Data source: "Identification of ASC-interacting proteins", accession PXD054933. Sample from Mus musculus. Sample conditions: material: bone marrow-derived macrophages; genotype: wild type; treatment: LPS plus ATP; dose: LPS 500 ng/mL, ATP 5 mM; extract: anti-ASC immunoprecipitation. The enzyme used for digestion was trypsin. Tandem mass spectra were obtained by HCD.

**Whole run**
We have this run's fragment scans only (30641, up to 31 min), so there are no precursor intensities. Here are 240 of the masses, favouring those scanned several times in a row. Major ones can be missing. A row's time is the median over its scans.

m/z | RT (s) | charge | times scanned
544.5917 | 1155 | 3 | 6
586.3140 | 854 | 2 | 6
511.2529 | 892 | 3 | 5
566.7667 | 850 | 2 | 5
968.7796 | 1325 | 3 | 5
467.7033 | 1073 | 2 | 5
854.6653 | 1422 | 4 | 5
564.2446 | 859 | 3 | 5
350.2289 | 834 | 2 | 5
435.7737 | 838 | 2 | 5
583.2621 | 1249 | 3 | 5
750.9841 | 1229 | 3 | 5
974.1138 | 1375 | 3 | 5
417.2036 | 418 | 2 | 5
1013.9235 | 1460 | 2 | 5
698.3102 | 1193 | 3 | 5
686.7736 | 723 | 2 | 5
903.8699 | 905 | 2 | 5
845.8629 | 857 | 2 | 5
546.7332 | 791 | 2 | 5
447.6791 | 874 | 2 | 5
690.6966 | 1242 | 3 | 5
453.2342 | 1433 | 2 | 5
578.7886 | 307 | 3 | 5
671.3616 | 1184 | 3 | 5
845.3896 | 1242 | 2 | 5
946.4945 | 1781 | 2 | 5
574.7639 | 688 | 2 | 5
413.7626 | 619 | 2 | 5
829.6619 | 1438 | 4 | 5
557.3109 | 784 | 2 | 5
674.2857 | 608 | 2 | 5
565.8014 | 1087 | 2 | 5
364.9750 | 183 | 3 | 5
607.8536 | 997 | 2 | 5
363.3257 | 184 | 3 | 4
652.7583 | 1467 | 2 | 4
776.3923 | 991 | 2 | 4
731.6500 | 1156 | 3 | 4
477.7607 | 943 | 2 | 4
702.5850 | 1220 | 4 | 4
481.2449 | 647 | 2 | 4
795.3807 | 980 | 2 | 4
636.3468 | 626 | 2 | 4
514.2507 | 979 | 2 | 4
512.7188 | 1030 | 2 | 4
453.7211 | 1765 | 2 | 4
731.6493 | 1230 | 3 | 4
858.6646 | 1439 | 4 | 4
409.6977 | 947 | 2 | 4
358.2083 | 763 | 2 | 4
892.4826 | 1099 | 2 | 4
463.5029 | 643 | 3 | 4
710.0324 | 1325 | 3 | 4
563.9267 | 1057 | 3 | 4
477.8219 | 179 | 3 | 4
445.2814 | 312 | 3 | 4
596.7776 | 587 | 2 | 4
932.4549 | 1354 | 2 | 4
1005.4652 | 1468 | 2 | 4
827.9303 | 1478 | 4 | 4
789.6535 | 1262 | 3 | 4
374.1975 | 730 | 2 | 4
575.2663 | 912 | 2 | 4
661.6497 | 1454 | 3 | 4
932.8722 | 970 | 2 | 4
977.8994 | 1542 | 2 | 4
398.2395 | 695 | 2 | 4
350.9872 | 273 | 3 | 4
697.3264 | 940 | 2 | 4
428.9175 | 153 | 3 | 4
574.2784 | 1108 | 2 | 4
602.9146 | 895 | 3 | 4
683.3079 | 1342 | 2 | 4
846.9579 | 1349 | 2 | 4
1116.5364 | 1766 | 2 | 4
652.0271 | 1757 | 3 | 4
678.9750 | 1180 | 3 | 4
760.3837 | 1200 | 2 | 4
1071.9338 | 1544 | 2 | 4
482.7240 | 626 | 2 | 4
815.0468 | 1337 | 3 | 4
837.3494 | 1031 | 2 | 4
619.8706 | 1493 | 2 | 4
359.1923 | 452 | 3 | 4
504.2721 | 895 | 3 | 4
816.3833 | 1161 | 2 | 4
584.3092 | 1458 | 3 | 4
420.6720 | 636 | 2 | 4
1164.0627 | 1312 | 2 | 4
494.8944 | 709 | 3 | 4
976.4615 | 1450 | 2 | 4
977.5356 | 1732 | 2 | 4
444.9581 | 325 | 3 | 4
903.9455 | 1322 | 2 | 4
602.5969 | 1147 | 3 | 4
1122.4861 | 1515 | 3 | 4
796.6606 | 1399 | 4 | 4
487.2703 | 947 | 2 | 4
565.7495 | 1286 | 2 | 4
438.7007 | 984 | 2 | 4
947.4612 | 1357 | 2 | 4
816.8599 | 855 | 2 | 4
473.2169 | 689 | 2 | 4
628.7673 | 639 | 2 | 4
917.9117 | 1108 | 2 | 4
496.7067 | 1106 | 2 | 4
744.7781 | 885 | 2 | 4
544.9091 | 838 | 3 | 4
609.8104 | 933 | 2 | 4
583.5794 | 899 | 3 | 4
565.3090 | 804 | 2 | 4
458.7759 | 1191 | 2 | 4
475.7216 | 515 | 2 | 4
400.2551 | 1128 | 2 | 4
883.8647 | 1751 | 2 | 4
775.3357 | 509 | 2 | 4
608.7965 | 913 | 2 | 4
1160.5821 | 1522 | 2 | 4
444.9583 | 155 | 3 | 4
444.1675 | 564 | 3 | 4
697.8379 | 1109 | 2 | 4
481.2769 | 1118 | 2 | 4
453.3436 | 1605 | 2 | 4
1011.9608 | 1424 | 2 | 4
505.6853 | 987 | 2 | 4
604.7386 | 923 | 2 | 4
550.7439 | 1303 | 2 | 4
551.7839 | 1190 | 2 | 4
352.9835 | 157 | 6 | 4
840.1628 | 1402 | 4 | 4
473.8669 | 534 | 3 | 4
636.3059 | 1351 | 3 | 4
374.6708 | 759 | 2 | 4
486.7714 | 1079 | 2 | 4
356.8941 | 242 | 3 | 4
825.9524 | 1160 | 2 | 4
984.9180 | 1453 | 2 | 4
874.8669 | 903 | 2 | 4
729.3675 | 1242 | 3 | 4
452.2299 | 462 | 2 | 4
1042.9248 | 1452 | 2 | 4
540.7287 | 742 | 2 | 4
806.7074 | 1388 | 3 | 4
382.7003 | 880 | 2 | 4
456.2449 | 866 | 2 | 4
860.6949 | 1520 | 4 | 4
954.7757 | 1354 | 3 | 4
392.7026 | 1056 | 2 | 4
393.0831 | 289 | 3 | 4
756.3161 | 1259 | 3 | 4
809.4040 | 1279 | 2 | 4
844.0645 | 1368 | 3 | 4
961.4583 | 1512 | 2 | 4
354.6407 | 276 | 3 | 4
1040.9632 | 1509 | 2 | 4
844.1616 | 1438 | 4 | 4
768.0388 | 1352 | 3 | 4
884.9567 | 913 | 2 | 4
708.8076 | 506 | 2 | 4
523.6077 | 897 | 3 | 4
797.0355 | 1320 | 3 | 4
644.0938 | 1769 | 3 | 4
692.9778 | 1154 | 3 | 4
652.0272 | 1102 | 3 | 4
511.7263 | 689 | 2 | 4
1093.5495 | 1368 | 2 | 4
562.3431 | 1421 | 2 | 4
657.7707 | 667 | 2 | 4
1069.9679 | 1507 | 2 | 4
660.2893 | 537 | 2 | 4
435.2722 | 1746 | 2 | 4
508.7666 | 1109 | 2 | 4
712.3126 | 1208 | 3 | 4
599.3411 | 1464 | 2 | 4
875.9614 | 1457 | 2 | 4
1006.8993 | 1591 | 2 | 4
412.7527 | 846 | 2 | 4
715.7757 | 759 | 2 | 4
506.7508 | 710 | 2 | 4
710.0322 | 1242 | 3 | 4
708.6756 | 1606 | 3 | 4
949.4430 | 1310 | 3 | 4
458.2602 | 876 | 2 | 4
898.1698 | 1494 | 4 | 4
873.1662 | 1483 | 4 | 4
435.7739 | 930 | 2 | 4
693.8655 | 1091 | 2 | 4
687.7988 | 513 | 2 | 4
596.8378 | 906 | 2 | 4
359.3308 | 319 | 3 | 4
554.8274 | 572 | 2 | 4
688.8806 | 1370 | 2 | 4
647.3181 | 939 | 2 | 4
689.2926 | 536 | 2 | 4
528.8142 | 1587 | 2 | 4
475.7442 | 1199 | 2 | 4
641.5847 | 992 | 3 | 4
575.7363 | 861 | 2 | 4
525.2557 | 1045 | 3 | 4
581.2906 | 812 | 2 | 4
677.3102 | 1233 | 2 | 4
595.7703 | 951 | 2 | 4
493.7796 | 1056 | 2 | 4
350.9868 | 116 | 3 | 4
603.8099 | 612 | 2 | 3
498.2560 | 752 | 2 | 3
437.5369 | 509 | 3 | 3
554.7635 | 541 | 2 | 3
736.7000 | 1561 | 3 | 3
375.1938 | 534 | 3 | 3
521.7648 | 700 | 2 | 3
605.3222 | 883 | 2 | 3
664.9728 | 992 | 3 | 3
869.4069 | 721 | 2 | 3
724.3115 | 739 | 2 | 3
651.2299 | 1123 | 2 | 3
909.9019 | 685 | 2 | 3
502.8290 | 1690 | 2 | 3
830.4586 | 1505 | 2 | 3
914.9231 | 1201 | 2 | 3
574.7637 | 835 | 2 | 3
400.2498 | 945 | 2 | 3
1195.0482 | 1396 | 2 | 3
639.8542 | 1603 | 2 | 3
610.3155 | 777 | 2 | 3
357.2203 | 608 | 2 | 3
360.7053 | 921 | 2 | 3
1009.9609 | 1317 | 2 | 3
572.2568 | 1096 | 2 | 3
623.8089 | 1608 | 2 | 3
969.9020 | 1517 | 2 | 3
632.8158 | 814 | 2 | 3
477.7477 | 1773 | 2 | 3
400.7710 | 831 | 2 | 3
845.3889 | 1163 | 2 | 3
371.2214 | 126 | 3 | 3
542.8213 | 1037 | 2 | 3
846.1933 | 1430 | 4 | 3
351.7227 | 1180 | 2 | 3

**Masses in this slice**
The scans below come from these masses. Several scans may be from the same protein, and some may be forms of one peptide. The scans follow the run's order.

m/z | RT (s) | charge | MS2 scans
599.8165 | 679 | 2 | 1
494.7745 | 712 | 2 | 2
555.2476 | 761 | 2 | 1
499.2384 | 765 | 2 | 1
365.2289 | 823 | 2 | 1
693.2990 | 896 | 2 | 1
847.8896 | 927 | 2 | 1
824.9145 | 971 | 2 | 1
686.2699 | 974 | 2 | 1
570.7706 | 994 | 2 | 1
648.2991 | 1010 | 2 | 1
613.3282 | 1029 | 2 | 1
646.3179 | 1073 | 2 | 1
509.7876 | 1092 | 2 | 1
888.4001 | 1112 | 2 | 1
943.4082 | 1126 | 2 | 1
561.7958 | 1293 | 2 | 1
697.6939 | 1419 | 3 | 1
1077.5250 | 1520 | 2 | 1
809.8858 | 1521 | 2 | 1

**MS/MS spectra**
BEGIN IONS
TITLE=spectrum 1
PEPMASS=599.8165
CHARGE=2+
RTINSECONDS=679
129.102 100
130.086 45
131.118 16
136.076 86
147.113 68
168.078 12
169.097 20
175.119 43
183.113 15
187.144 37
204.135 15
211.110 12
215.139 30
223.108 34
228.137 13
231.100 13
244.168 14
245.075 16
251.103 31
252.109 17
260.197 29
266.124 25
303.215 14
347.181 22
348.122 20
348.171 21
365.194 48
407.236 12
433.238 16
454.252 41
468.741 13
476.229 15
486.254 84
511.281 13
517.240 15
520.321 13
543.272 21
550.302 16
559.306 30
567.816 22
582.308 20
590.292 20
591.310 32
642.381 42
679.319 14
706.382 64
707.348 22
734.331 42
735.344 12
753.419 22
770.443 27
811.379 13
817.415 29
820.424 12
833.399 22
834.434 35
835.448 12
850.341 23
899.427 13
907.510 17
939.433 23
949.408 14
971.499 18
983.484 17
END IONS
Assignment: LNHQGELM[+15.9949]LK (firm, 99%)
Annotated peaks:
129.10 → y1-H2O
486.25 → y8++
147.11 → y1
706.38 → y6
365.19 → b3
130.09 → y1-NH3
642.38 → y6-CH4SO
454.25 → y8-CH4SO++
834.43 → y7
591.31 → parent-NH3++
817.42 → y7-NH3
260.20 → y2
770.44 → y7-CH4SO
939.43 → b8
347.18 → b3-H2O
567.82 → parent-CH4SO++
543.27 → y9++
348.17 → b3-NH3
971.50 → y8
476.23 → b4-NH3
679.32 → b6
228.14 → b2
520.32 → y4
211.11 → b2-NH3
407.24 → y3

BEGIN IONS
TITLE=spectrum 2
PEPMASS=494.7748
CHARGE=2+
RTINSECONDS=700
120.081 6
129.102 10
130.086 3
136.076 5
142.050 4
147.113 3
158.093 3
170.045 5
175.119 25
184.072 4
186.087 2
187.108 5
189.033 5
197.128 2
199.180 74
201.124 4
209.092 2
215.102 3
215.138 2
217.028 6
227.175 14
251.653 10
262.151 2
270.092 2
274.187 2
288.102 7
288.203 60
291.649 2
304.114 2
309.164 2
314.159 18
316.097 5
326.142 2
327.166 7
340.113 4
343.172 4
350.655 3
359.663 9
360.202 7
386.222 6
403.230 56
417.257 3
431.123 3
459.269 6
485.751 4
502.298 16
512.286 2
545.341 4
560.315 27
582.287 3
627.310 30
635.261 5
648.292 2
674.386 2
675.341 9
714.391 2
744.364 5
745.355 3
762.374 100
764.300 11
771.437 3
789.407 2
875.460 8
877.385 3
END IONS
Assignment: LISDTVGQR (firm, 99%)
Annotated peaks:
762.37 → y7
199.18 → a2
560.32 → y5
175.12 → y1
227.18 → b2
675.34 → y6
875.46 → y8
360.20 → y3
459.27 → y4
744.36 → y7-H2O
201.12 → int(IS)
343.17 → y3-NH3
158.09 → y1-NH3
186.09 → int(GQ)
304.11 → int(SDT)

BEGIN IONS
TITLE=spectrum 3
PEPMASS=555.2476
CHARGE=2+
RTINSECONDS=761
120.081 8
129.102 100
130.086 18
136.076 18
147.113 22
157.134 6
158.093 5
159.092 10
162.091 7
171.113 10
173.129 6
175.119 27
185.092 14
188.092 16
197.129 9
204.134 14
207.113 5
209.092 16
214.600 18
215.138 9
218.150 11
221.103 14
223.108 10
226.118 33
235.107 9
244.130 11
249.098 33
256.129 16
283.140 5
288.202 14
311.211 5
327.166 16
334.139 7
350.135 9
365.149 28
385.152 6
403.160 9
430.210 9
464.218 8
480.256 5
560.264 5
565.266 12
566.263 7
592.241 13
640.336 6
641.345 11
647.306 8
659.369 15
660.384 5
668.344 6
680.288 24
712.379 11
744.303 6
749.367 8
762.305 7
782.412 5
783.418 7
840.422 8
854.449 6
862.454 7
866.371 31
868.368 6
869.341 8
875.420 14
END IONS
Assignment: DKWDTVC[+58.0055]GK (good, 90%)
Annotated peaks:
129.10 → y1-H2O
226.12 → b2-H2O
866.37 → y7
365.15 → y3
680.29 → y6
147.11 → y1
130.09 → y1-NH3
204.13 → y2
565.27 → y5
244.13 → b2
159.09 → imm. W
403.16 → int(WDT)
430.21 → b3
464.22 → y4
385.15 → int(WDT-H2O)
283.14 → y5++

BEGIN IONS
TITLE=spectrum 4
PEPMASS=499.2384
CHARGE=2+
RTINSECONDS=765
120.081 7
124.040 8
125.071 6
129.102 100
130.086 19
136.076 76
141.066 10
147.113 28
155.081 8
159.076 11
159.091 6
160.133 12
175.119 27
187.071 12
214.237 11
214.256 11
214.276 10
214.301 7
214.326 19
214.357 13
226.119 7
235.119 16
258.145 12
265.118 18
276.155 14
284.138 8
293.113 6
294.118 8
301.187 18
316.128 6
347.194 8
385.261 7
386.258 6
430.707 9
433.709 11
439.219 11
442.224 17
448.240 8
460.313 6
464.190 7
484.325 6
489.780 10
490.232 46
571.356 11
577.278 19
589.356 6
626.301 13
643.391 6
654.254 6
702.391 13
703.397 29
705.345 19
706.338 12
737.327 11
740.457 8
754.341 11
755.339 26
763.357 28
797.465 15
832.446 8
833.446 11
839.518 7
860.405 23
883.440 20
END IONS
Assignment: HPWIC[+58.0055]QR (good, 90%)
Annotated peaks:
490.23 → parent-H2O++
763.36 → y5
175.12 → y1
860.41 → y6
577.28 → y4
235.12 → b2
430.71 → y6++
464.19 → y3
159.09 → imm. W

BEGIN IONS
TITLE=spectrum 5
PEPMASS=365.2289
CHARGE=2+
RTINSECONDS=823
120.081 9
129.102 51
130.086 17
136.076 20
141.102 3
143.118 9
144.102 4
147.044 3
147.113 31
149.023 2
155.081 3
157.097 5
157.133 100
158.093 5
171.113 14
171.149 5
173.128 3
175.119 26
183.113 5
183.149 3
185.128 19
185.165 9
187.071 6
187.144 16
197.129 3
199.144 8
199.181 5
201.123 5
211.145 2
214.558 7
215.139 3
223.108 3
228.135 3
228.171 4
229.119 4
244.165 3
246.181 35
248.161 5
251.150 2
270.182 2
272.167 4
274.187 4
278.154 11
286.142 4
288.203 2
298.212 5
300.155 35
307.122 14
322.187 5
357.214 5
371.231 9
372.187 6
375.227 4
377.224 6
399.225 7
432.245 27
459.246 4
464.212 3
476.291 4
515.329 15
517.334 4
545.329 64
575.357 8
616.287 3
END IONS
Assignment: AILGEVK (good, 90%)
Annotated peaks:
157.13 → a2
545.33 → y5
129.10 → y1-H2O
246.18 → y2
300.16 → int(LGE)
147.11 → y1
432.25 → y4
185.13 → b2
130.09 → y1-NH3
171.11 → int(LG)
143.12 → int(LG-CO)
399.23 → int(LGEV)
187.07 → int(GE)
201.12 → int(EV-CO)
357.21 → y3-H2O
298.21 → b3
286.14 → int(GEV)
375.23 → y3
229.12 → int(EV)
228.17 → y2-H2O

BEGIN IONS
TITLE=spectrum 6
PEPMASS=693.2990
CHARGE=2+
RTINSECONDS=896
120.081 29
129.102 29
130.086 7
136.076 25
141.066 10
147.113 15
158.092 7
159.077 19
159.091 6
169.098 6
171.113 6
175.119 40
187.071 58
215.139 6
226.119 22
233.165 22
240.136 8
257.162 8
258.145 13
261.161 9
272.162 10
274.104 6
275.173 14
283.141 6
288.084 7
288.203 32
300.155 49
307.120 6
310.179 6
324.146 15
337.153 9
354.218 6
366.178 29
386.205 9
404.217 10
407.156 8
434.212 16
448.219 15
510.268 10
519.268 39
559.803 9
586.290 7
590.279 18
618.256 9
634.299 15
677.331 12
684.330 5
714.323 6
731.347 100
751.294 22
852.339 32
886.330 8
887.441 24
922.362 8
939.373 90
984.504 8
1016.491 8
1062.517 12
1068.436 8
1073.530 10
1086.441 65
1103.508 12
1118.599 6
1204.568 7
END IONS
Assignment: GEIFSTC[+58.0055]GEEQK (good, 90%)
Annotated peaks:
939.37 → y8
1086.44 → y9
187.07 → b2
300.16 → b3
852.34 → y7
120.08 → imm. F
129.10 → y1-H2O
751.29 → y6
233.17 → int(IF-CO)
159.08 → a2
590.28 → y5
147.11 → y1
275.17 → y2
258.15 → y2-NH3
272.16 → a3
404.22 → y3
386.21 → y3-H2O
261.16 → int(IF)
257.16 → y2-H2O
1068.44 → y9-H2O
130.09 → y1-NH3

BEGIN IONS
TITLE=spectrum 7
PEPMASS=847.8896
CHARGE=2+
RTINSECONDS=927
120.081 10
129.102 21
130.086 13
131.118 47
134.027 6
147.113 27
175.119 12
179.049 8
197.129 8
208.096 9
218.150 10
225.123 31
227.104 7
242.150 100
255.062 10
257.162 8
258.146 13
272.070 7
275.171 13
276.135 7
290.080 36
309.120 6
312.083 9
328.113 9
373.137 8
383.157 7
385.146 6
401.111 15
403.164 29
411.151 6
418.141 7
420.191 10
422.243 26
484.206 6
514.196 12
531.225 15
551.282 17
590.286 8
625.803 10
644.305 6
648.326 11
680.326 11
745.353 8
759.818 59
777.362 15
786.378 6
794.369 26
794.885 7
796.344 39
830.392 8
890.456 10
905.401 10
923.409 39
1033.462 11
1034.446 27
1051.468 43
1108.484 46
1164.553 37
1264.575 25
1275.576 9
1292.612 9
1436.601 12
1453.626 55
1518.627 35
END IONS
Assignment: LQC[+58.0055]QLQENEEFQK (good, 90%)
Annotated peaks:
242.15 → b2
1453.63 → y11
1051.47 → y8
923.41 → y7
1164.55 → y9
290.08 → int(QC[+58.0055])
225.12 → b2-NH3
403.16 → b3
1034.45 → y8-NH3
147.11 → y1
794.37 → y6
422.24 → y3
129.10 → y1-H2O
551.28 → y4
531.23 → b4
130.09 → y1-NH3
258.15 → y2-NH3
275.17 → y2
514.20 → b4-NH3
1436.60 → y11-NH3
680.33 → y5
1033.46 → y8-H2O
905.40 → y7-H2O
120.08 → imm. F
1275.58 → y10-NH3
1292.61 → y10
373.14 → int(ENE)
257.16 → y2-H2O
418.14 → int(QC[+58.0055]Q)
276.14 → int(FQ)
644.31 → b5

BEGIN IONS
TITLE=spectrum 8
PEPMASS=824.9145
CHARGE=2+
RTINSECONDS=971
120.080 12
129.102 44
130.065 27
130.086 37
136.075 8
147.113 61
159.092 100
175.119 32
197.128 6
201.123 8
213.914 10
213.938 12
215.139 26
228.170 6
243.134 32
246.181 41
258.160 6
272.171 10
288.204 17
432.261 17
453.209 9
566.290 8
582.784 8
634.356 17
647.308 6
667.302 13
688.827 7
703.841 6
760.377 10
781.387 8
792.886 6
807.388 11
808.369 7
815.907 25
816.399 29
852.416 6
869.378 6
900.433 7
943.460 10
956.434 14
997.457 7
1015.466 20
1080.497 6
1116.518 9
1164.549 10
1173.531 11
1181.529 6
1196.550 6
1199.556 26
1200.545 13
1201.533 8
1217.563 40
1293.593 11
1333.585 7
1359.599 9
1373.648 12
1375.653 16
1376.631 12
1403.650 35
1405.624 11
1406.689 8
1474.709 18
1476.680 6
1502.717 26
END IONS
Assignment: ELIEGSRDDTTWVK (firm, 99%)
Annotated peaks:
159.09 → imm. W
147.11 → y1
129.10 → y1-H2O
246.18 → y2
1217.56 → b11
130.09 → y1-NH3
1403.65 → b12
243.13 → b2
816.40 → parent-NH3++
1502.72 → b13
215.14 → a2
1199.56 → b11-H2O
815.91 → parent-H2O++
1015.47 → b9
1474.71 → a13
432.26 → y3
634.36 → y5
1375.65 → a12
1200.55 → b11-NH3
1293.59 → y11
1164.55 → y10
760.38 → y13++
1116.52 → b10
582.78 → y10++
1406.69 → y12
900.43 → b8
997.46 → b9-H2O
228.17 → y2-H2O
703.84 → y12++
647.31 → y11++

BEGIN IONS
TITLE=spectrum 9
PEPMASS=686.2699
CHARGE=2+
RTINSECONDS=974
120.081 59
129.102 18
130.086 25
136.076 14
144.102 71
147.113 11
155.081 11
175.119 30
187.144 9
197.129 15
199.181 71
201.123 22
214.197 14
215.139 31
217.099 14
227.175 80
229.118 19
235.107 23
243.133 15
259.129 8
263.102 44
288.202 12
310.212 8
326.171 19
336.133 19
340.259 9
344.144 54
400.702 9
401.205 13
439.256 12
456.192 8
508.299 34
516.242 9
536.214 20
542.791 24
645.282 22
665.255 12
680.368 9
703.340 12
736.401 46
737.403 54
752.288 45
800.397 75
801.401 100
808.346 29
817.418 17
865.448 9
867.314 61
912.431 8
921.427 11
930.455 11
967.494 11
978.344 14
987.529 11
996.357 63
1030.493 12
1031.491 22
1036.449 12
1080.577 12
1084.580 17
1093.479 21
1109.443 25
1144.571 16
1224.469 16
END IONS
Assignment: FDIEDSEAEC[+58.0055]R (good, 90%)
Annotated peaks:
996.36 → y8
867.31 → y7
120.08 → imm. F
752.29 → y6
263.10 → b2
175.12 → y1
1109.44 → y9
235.11 → a2
536.21 → y4
336.13 → y2
1224.47 → y10
978.34 → y8-H2O
665.26 → y5

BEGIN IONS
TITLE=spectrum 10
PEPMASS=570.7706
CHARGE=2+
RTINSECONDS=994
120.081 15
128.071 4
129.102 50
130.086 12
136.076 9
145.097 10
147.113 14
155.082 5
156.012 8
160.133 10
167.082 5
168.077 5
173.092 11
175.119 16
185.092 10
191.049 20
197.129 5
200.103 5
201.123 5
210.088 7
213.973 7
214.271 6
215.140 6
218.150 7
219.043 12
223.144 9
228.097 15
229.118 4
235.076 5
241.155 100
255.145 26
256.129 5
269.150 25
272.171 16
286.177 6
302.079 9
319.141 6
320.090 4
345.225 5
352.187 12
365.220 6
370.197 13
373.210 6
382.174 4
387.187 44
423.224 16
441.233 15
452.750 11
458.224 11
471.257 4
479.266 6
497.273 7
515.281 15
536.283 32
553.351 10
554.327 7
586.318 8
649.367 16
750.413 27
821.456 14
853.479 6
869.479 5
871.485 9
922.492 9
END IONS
Assignment: GC[+58.0055]TATLGNFAK (good, 90%)
Annotated peaks:
129.10 → y1-H2O
536.28 → y5
750.41 → y7
191.05 → a2
649.37 → y6
120.08 → imm. F
147.11 → y1
821.46 → y8
130.09 → y1-NH3
219.04 → b2
452.75 → y9-H2O++
302.08 → b3-H2O
922.49 → y9
218.15 → y2
319.14 → int(GNF)
365.22 → y3
479.27 → y4
286.18 → int(ATL)
201.12 → y2-NH3
320.09 → b3

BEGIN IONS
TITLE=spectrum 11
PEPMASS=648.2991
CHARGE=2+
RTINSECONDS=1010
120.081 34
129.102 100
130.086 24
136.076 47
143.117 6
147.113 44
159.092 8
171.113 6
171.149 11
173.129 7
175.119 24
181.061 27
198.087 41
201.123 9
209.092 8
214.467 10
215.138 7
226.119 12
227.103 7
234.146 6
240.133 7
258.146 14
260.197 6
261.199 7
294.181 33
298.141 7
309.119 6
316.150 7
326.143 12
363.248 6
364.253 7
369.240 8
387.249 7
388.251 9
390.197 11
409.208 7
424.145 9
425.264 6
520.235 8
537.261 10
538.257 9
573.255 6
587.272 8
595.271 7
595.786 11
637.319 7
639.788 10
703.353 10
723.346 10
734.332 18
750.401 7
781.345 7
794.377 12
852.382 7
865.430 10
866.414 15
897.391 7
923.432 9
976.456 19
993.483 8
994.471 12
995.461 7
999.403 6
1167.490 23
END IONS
Assignment: KDAEEWFNQ[+0.9840]K (good, 90%); else KDAEEWFN[+0.9840]QK (speculative, 5%)
Annotated peaks (first sequence):
129.10 → y1-H2O
147.11 → y1
120.08 → imm. F
130.09 → y1-NH3
1167.49 → y9
258.15 → y2-H2O
226.12 → b2-H2O
390.20 → y3
537.26 → y4
639.79 → parent-NH3++
723.35 → y5
159.09 → imm. W
520.24 → y4-NH3
298.14 → b3-NH3
852.38 → y6
227.10 → b2-NH3
573.26 → b5

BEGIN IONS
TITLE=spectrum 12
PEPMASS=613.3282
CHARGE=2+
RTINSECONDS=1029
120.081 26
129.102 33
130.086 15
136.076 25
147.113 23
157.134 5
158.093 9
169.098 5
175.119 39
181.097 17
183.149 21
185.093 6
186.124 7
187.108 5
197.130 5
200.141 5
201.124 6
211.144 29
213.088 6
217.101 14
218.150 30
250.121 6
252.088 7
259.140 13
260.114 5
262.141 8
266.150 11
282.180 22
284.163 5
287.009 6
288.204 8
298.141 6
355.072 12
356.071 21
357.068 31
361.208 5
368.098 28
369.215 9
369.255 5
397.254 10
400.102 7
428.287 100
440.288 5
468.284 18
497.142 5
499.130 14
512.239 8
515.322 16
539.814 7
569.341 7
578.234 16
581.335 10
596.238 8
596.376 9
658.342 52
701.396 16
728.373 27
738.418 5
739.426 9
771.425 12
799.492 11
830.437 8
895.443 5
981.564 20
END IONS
Assignment: M[+15.9949]PPLIPAEVDK (firm, 99%)
Annotated peaks:
658.34 → y6
129.10 → y1-H2O
147.11 → y1
981.56 → y9
181.10 → b2-CH4SO
130.09 → y1-NH3
217.10 → a2
771.43 → y7
581.34 → parent-CH4SO++
262.14 → y2
539.81 → y10++
361.21 → y3

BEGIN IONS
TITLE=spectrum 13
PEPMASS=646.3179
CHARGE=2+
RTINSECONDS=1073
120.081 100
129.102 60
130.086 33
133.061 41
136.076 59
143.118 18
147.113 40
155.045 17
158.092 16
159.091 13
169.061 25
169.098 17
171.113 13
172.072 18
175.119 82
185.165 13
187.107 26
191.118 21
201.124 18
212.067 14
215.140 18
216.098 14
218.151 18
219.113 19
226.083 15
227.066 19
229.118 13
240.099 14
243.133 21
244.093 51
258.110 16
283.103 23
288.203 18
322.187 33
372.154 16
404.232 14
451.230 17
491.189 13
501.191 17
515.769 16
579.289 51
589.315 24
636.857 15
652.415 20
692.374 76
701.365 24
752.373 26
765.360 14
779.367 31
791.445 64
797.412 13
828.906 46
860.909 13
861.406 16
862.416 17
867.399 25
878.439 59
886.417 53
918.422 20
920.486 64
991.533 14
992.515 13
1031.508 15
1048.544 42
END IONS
Assignment: DQQEVIQEFR (firm, 99%)
Annotated peaks:
120.08 → imm. F
175.12 → y1
692.37 → y5
920.49 → y7
791.45 → y6
579.29 → y4
244.09 → b2
1048.54 → y8
322.19 → y2
227.07 → b2-NH3
451.23 → y3
501.19 → b4
372.15 → b3
158.09 → y1-NH3
515.77 → y8-H2O++
1031.51 → y8-NH3
226.08 → b2-H2O
216.10 → a2

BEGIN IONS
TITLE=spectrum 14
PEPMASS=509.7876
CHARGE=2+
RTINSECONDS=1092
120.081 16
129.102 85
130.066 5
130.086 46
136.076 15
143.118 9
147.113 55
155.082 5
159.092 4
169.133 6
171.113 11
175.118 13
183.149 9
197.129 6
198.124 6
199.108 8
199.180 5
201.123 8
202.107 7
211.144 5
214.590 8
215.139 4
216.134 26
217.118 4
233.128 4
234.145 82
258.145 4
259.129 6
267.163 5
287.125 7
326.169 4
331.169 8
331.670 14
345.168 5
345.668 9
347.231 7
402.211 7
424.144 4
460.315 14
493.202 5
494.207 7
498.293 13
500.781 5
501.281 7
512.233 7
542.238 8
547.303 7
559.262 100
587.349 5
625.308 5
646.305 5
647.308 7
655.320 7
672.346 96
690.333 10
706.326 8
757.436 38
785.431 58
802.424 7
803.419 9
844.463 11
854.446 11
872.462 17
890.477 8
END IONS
Assignment: RWTDLLSK (good, 95%)
Annotated peaks:
559.26 → b4
672.35 → b5
129.10 → y1-H2O
234.15 → y2
785.43 → b6
147.11 → y1
130.09 → y1-NH3
757.44 → a6
216.13 → y2-H2O
872.46 → b7
460.32 → y4
854.45 → b7-H2O
844.46 → y7-H2O
542.24 → b4-NH3
201.12 → int(LS)
655.32 → b5-NH3
347.23 → y3
500.78 → parent-H2O++
159.09 → imm. W
217.12 → y2-NH3

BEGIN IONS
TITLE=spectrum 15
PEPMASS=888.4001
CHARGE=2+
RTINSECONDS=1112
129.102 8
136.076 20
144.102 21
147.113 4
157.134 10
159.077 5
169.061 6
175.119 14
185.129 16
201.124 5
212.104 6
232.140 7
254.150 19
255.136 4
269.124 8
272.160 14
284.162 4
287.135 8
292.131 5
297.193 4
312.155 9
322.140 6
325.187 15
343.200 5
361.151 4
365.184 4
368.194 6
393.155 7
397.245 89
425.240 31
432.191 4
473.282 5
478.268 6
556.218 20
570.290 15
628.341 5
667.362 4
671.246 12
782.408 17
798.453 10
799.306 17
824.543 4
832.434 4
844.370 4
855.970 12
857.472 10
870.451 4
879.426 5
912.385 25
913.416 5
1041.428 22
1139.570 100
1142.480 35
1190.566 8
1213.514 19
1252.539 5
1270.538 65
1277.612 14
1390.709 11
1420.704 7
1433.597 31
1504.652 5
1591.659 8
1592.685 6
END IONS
Assignment: LASAYGATELQDYC[+58.0055]GR (good, 90%)
Annotated peaks:
1270.54 → y11
1142.48 → y9
1433.60 → y12
912.39 → y7
1041.43 → y8
136.08 → imm. Y
556.22 → y4
1213.51 → y10
254.15 → b3-H2O
799.31 → y6
185.13 → b2
325.19 → b4-H2O
175.12 → y1
272.16 → b3
671.25 → y5
157.13 → a2
1591.66 → y14
232.14 → y2
393.16 → y3
322.14 → int(SAY)
159.08 → int(AS)
1504.65 → y13
343.20 → b4
1252.54 → y11-H2O
292.13 → int(AYG)

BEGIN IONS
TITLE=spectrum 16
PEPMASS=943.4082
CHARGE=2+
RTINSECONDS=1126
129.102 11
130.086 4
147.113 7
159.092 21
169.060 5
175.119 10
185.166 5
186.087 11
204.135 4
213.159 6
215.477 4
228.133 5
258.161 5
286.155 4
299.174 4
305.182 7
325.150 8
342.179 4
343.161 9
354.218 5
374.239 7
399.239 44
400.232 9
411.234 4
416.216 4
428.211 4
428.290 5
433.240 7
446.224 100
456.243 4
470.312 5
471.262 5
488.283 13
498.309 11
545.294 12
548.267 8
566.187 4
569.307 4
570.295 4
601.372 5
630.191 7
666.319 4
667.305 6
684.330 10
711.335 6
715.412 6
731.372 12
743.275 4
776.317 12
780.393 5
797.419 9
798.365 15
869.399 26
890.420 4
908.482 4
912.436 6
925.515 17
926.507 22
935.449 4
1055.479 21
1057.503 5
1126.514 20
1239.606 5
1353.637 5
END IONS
Assignment: GQC[+58.0055]GENLAWASYDQTGK (good, 90%)
Annotated peaks:
869.40 → y8
1055.48 → y9
159.09 → imm. W
1126.51 → y10
798.37 → y7
186.09 → b2
129.10 → y1-H2O
548.27 → y5
147.11 → y1
433.24 → y4
305.18 → y3
711.34 → y6
1239.61 → y11
1353.64 → y12
169.06 → b2-NH3
428.21 → int(ENLA)
204.14 → y2
416.22 → y4-NH3
299.17 → int(NLA)
130.09 → y1-NH3

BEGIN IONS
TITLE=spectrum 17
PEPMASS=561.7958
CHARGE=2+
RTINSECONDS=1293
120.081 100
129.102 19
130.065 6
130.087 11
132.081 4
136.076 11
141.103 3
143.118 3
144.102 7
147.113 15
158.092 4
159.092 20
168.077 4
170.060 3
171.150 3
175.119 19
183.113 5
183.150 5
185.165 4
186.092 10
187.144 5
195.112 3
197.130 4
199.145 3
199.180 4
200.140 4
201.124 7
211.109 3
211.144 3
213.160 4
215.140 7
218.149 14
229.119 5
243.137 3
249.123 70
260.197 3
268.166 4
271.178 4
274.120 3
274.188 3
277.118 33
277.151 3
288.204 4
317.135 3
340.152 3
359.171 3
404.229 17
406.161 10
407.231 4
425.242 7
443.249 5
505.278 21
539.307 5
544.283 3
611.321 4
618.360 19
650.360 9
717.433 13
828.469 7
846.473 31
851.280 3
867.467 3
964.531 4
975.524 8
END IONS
Assignment: FEEVLTWAK (firm, 99%)
Annotated peaks:
120.08 → imm. F
249.12 → a2
277.12 → b2
846.47 → y7
505.28 → y4
159.09 → imm. W
129.10 → y1-H2O
618.36 → y5
404.23 → y3
147.11 → y1
218.15 → y2
717.43 → y6
130.09 → y1-NH3
406.16 → b3
975.52 → y8
215.14 → int(LT)
828.47 → y7-H2O
201.12 → y2-NH3
229.12 → int(EV)
187.14 → int(LT-CO)
443.25 → int(EVLT)
185.17 → int(VL-CO)
197.13 → int(LT-H2O)
200.14 → y2-H2O
213.16 → int(VL)
359.17 → int(TWA)
211.11 → int(EV-H2O)

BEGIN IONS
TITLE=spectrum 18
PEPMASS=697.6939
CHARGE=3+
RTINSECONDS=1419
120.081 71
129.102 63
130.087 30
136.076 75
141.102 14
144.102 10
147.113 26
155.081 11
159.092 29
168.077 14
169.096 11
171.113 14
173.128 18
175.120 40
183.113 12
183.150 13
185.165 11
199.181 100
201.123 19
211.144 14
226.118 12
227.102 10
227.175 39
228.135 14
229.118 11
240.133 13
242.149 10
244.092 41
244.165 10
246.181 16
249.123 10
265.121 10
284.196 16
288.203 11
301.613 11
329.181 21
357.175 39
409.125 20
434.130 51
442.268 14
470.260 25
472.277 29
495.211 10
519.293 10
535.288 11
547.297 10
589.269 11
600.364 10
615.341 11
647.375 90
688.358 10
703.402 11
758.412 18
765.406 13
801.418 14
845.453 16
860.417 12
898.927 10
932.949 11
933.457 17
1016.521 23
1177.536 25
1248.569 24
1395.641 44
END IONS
Assignment: ILGADLIFAC[+58.0055]GETEKPEVK (good, 90%)
Annotated peaks:
199.18 → a2
120.08 → imm. F
129.10 → y1-H2O
1395.64 → y12
244.09 → int(GAD)
357.18 → int(LGAD)
227.18 → b2
130.09 → y1-NH3
472.28 → y4
147.11 → y1
1177.54 → y10
470.26 → b5
1248.57 → y11
1016.52 → y9
933.46 → y17++ iso1
284.20 → b3
246.18 → y2
442.27 → a5
860.42 → y15-NH3++
932.95 → y17++
589.27 → y10++
600.36 → y5
242.15 → int(LGA)

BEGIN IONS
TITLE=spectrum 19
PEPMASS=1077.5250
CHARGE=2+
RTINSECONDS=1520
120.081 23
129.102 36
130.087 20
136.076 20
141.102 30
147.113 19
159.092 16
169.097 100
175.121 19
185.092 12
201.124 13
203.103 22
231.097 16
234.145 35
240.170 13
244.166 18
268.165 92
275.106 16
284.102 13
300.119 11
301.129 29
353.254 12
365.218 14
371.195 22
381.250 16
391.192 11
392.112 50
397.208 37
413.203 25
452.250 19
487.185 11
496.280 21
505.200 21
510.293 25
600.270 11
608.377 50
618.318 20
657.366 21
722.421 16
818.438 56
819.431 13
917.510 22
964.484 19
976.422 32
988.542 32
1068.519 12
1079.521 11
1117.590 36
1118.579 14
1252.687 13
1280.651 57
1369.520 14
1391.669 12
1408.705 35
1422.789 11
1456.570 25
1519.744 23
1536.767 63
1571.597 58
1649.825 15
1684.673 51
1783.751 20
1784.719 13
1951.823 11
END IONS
Assignment: TEC[+58.0055]LIQQYEAVSLLNSER (good, 90%)
Annotated peaks:
1536.77 → y13
1280.65 → y11
818.44 → y7
392.11 → b3
1117.59 → y10
1408.71 → y12
988.54 → y9
1519.74 → y13-NH3
203.10 → a2
917.51 → y8
505.20 → b4
618.32 → y5
136.08 → imm. Y
175.12 → y1
231.10 → b2
1649.83 → b14
1068.52 → parent-H2O++
1391.67 → y12-NH3
600.27 → b5-H2O
487.19 → b4-H2O
391.19 → y3

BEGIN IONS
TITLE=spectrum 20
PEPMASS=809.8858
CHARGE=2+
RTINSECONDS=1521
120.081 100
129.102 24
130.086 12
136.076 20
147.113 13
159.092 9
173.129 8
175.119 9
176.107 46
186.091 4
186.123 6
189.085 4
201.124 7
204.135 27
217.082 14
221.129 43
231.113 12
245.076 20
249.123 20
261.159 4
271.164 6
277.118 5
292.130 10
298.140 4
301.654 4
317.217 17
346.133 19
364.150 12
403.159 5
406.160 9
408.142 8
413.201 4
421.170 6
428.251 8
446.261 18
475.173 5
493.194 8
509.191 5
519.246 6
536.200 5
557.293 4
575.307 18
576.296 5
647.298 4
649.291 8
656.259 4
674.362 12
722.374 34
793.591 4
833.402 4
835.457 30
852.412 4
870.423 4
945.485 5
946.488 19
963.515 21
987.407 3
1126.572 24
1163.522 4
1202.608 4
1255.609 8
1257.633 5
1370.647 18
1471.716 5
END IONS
Assignment: FTDEYQLFEELGK (firm, 99%)
Annotated peaks:
120.08 → imm. F
221.13 → a2
722.37 → y6
835.46 → y7
204.14 → y2
1126.57 → y9
129.10 → y1-H2O
963.52 → y8
245.08 → int(DE)
136.08 → imm. Y
249.12 → b2
946.49 → y8-NH3
575.31 → y5
1370.65 → y11
446.26 → y4
317.22 → y3
217.08 → int(TD)
147.11 → y1
231.11 → b2-H2O
364.15 → b3
130.09 → y1-NH3
292.13 → int(YQ)
406.16 → int(FEE)
493.19 → b4
428.25 → y4-H2O
408.14 → int(DEY)
1255.61 → y10
421.17 → int(EYQ)
186.12 → y2-H2O
519.25 → int(LFEE)
277.12 → int(FE)
536.20 → int(DEYQ)
509.19 → int(TDEY)
1471.72 → y12
403.16 → int(EYQ-H2O)
557.29 → y5-H2O
261.16 → int(LF)
189.09 → int(TD-CO)
656.26 → b5

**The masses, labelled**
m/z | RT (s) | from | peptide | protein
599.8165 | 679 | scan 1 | LNHQGELM[+15.9949]LK | Macf1
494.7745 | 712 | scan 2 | LISDTVGQR | Macf1
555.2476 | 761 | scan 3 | DKWDTVC[+58.0055]GK | Macf1
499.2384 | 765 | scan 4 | HPWIC[+58.0055]QR | Camk2d
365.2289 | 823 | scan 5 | AILGEVK | Eef1g
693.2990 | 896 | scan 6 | GEIFSTC[+58.0055]GEEQK | Macf1
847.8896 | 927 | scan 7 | LQC[+58.0055]QLQENEEFQK | Macf1
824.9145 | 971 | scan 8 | ELIEGSRDDTTWVK | Macf1
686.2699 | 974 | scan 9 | FDIEDSEAEC[+58.0055]R | Macf1
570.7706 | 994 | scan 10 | GC[+58.0055]TATLGNFAK | Rps2
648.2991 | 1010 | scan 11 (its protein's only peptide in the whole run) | KDAEEWFNQ[+0.9840]K (site uncertain) | Krt10 (or a close relative), a contaminant (rests on one peptide)
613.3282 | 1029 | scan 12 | M[+15.9949]PPLIPAEVDK | Macf1
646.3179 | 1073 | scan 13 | DQQEVIQEFR | Dhx58
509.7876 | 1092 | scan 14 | RWTDLLSK | Macf1
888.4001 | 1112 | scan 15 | LASAYGATELQDYC[+58.0055]GR | Lgals3bp
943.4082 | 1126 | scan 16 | GQC[+58.0055]GENLAWASYDQTGK | Glipr2
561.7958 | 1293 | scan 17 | FEEVLTWAK | Macf1
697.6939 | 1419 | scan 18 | ILGADLIFAC[+58.0055]GETEKPEVK | Macf1
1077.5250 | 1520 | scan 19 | TEC[+58.0055]LIQQYEAVSLLNSER | Macf1
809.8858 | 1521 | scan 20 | FTDEYQLFEELGK | Camk2d

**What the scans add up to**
- Scans 1, 2, 3, 6, 7, 8, 9, 12, 14, 17, 18 and 19: 12 peptides of Microtubule-actin cross-linking factor 1, isoforms 1/2/3/4 (Macf1, Q9QXZ0). These scans cover residues 4793-4805, 5138-5148, 5392-5399, 5613-5621, 5695-5706, 5713-5730, 5872-5882, 6022-6040, 6129-6138, 6596-6604, 6683-6696 and 6815-6823 of its 7354 residues.
- Scans 4 and 20: 2 peptides of Calcium/calmodulin-dependent protein kinase type II subunit delta (Camk2d, Q6PHZ2). These scans cover residues 10-22 and 269-275 of its 499 residues.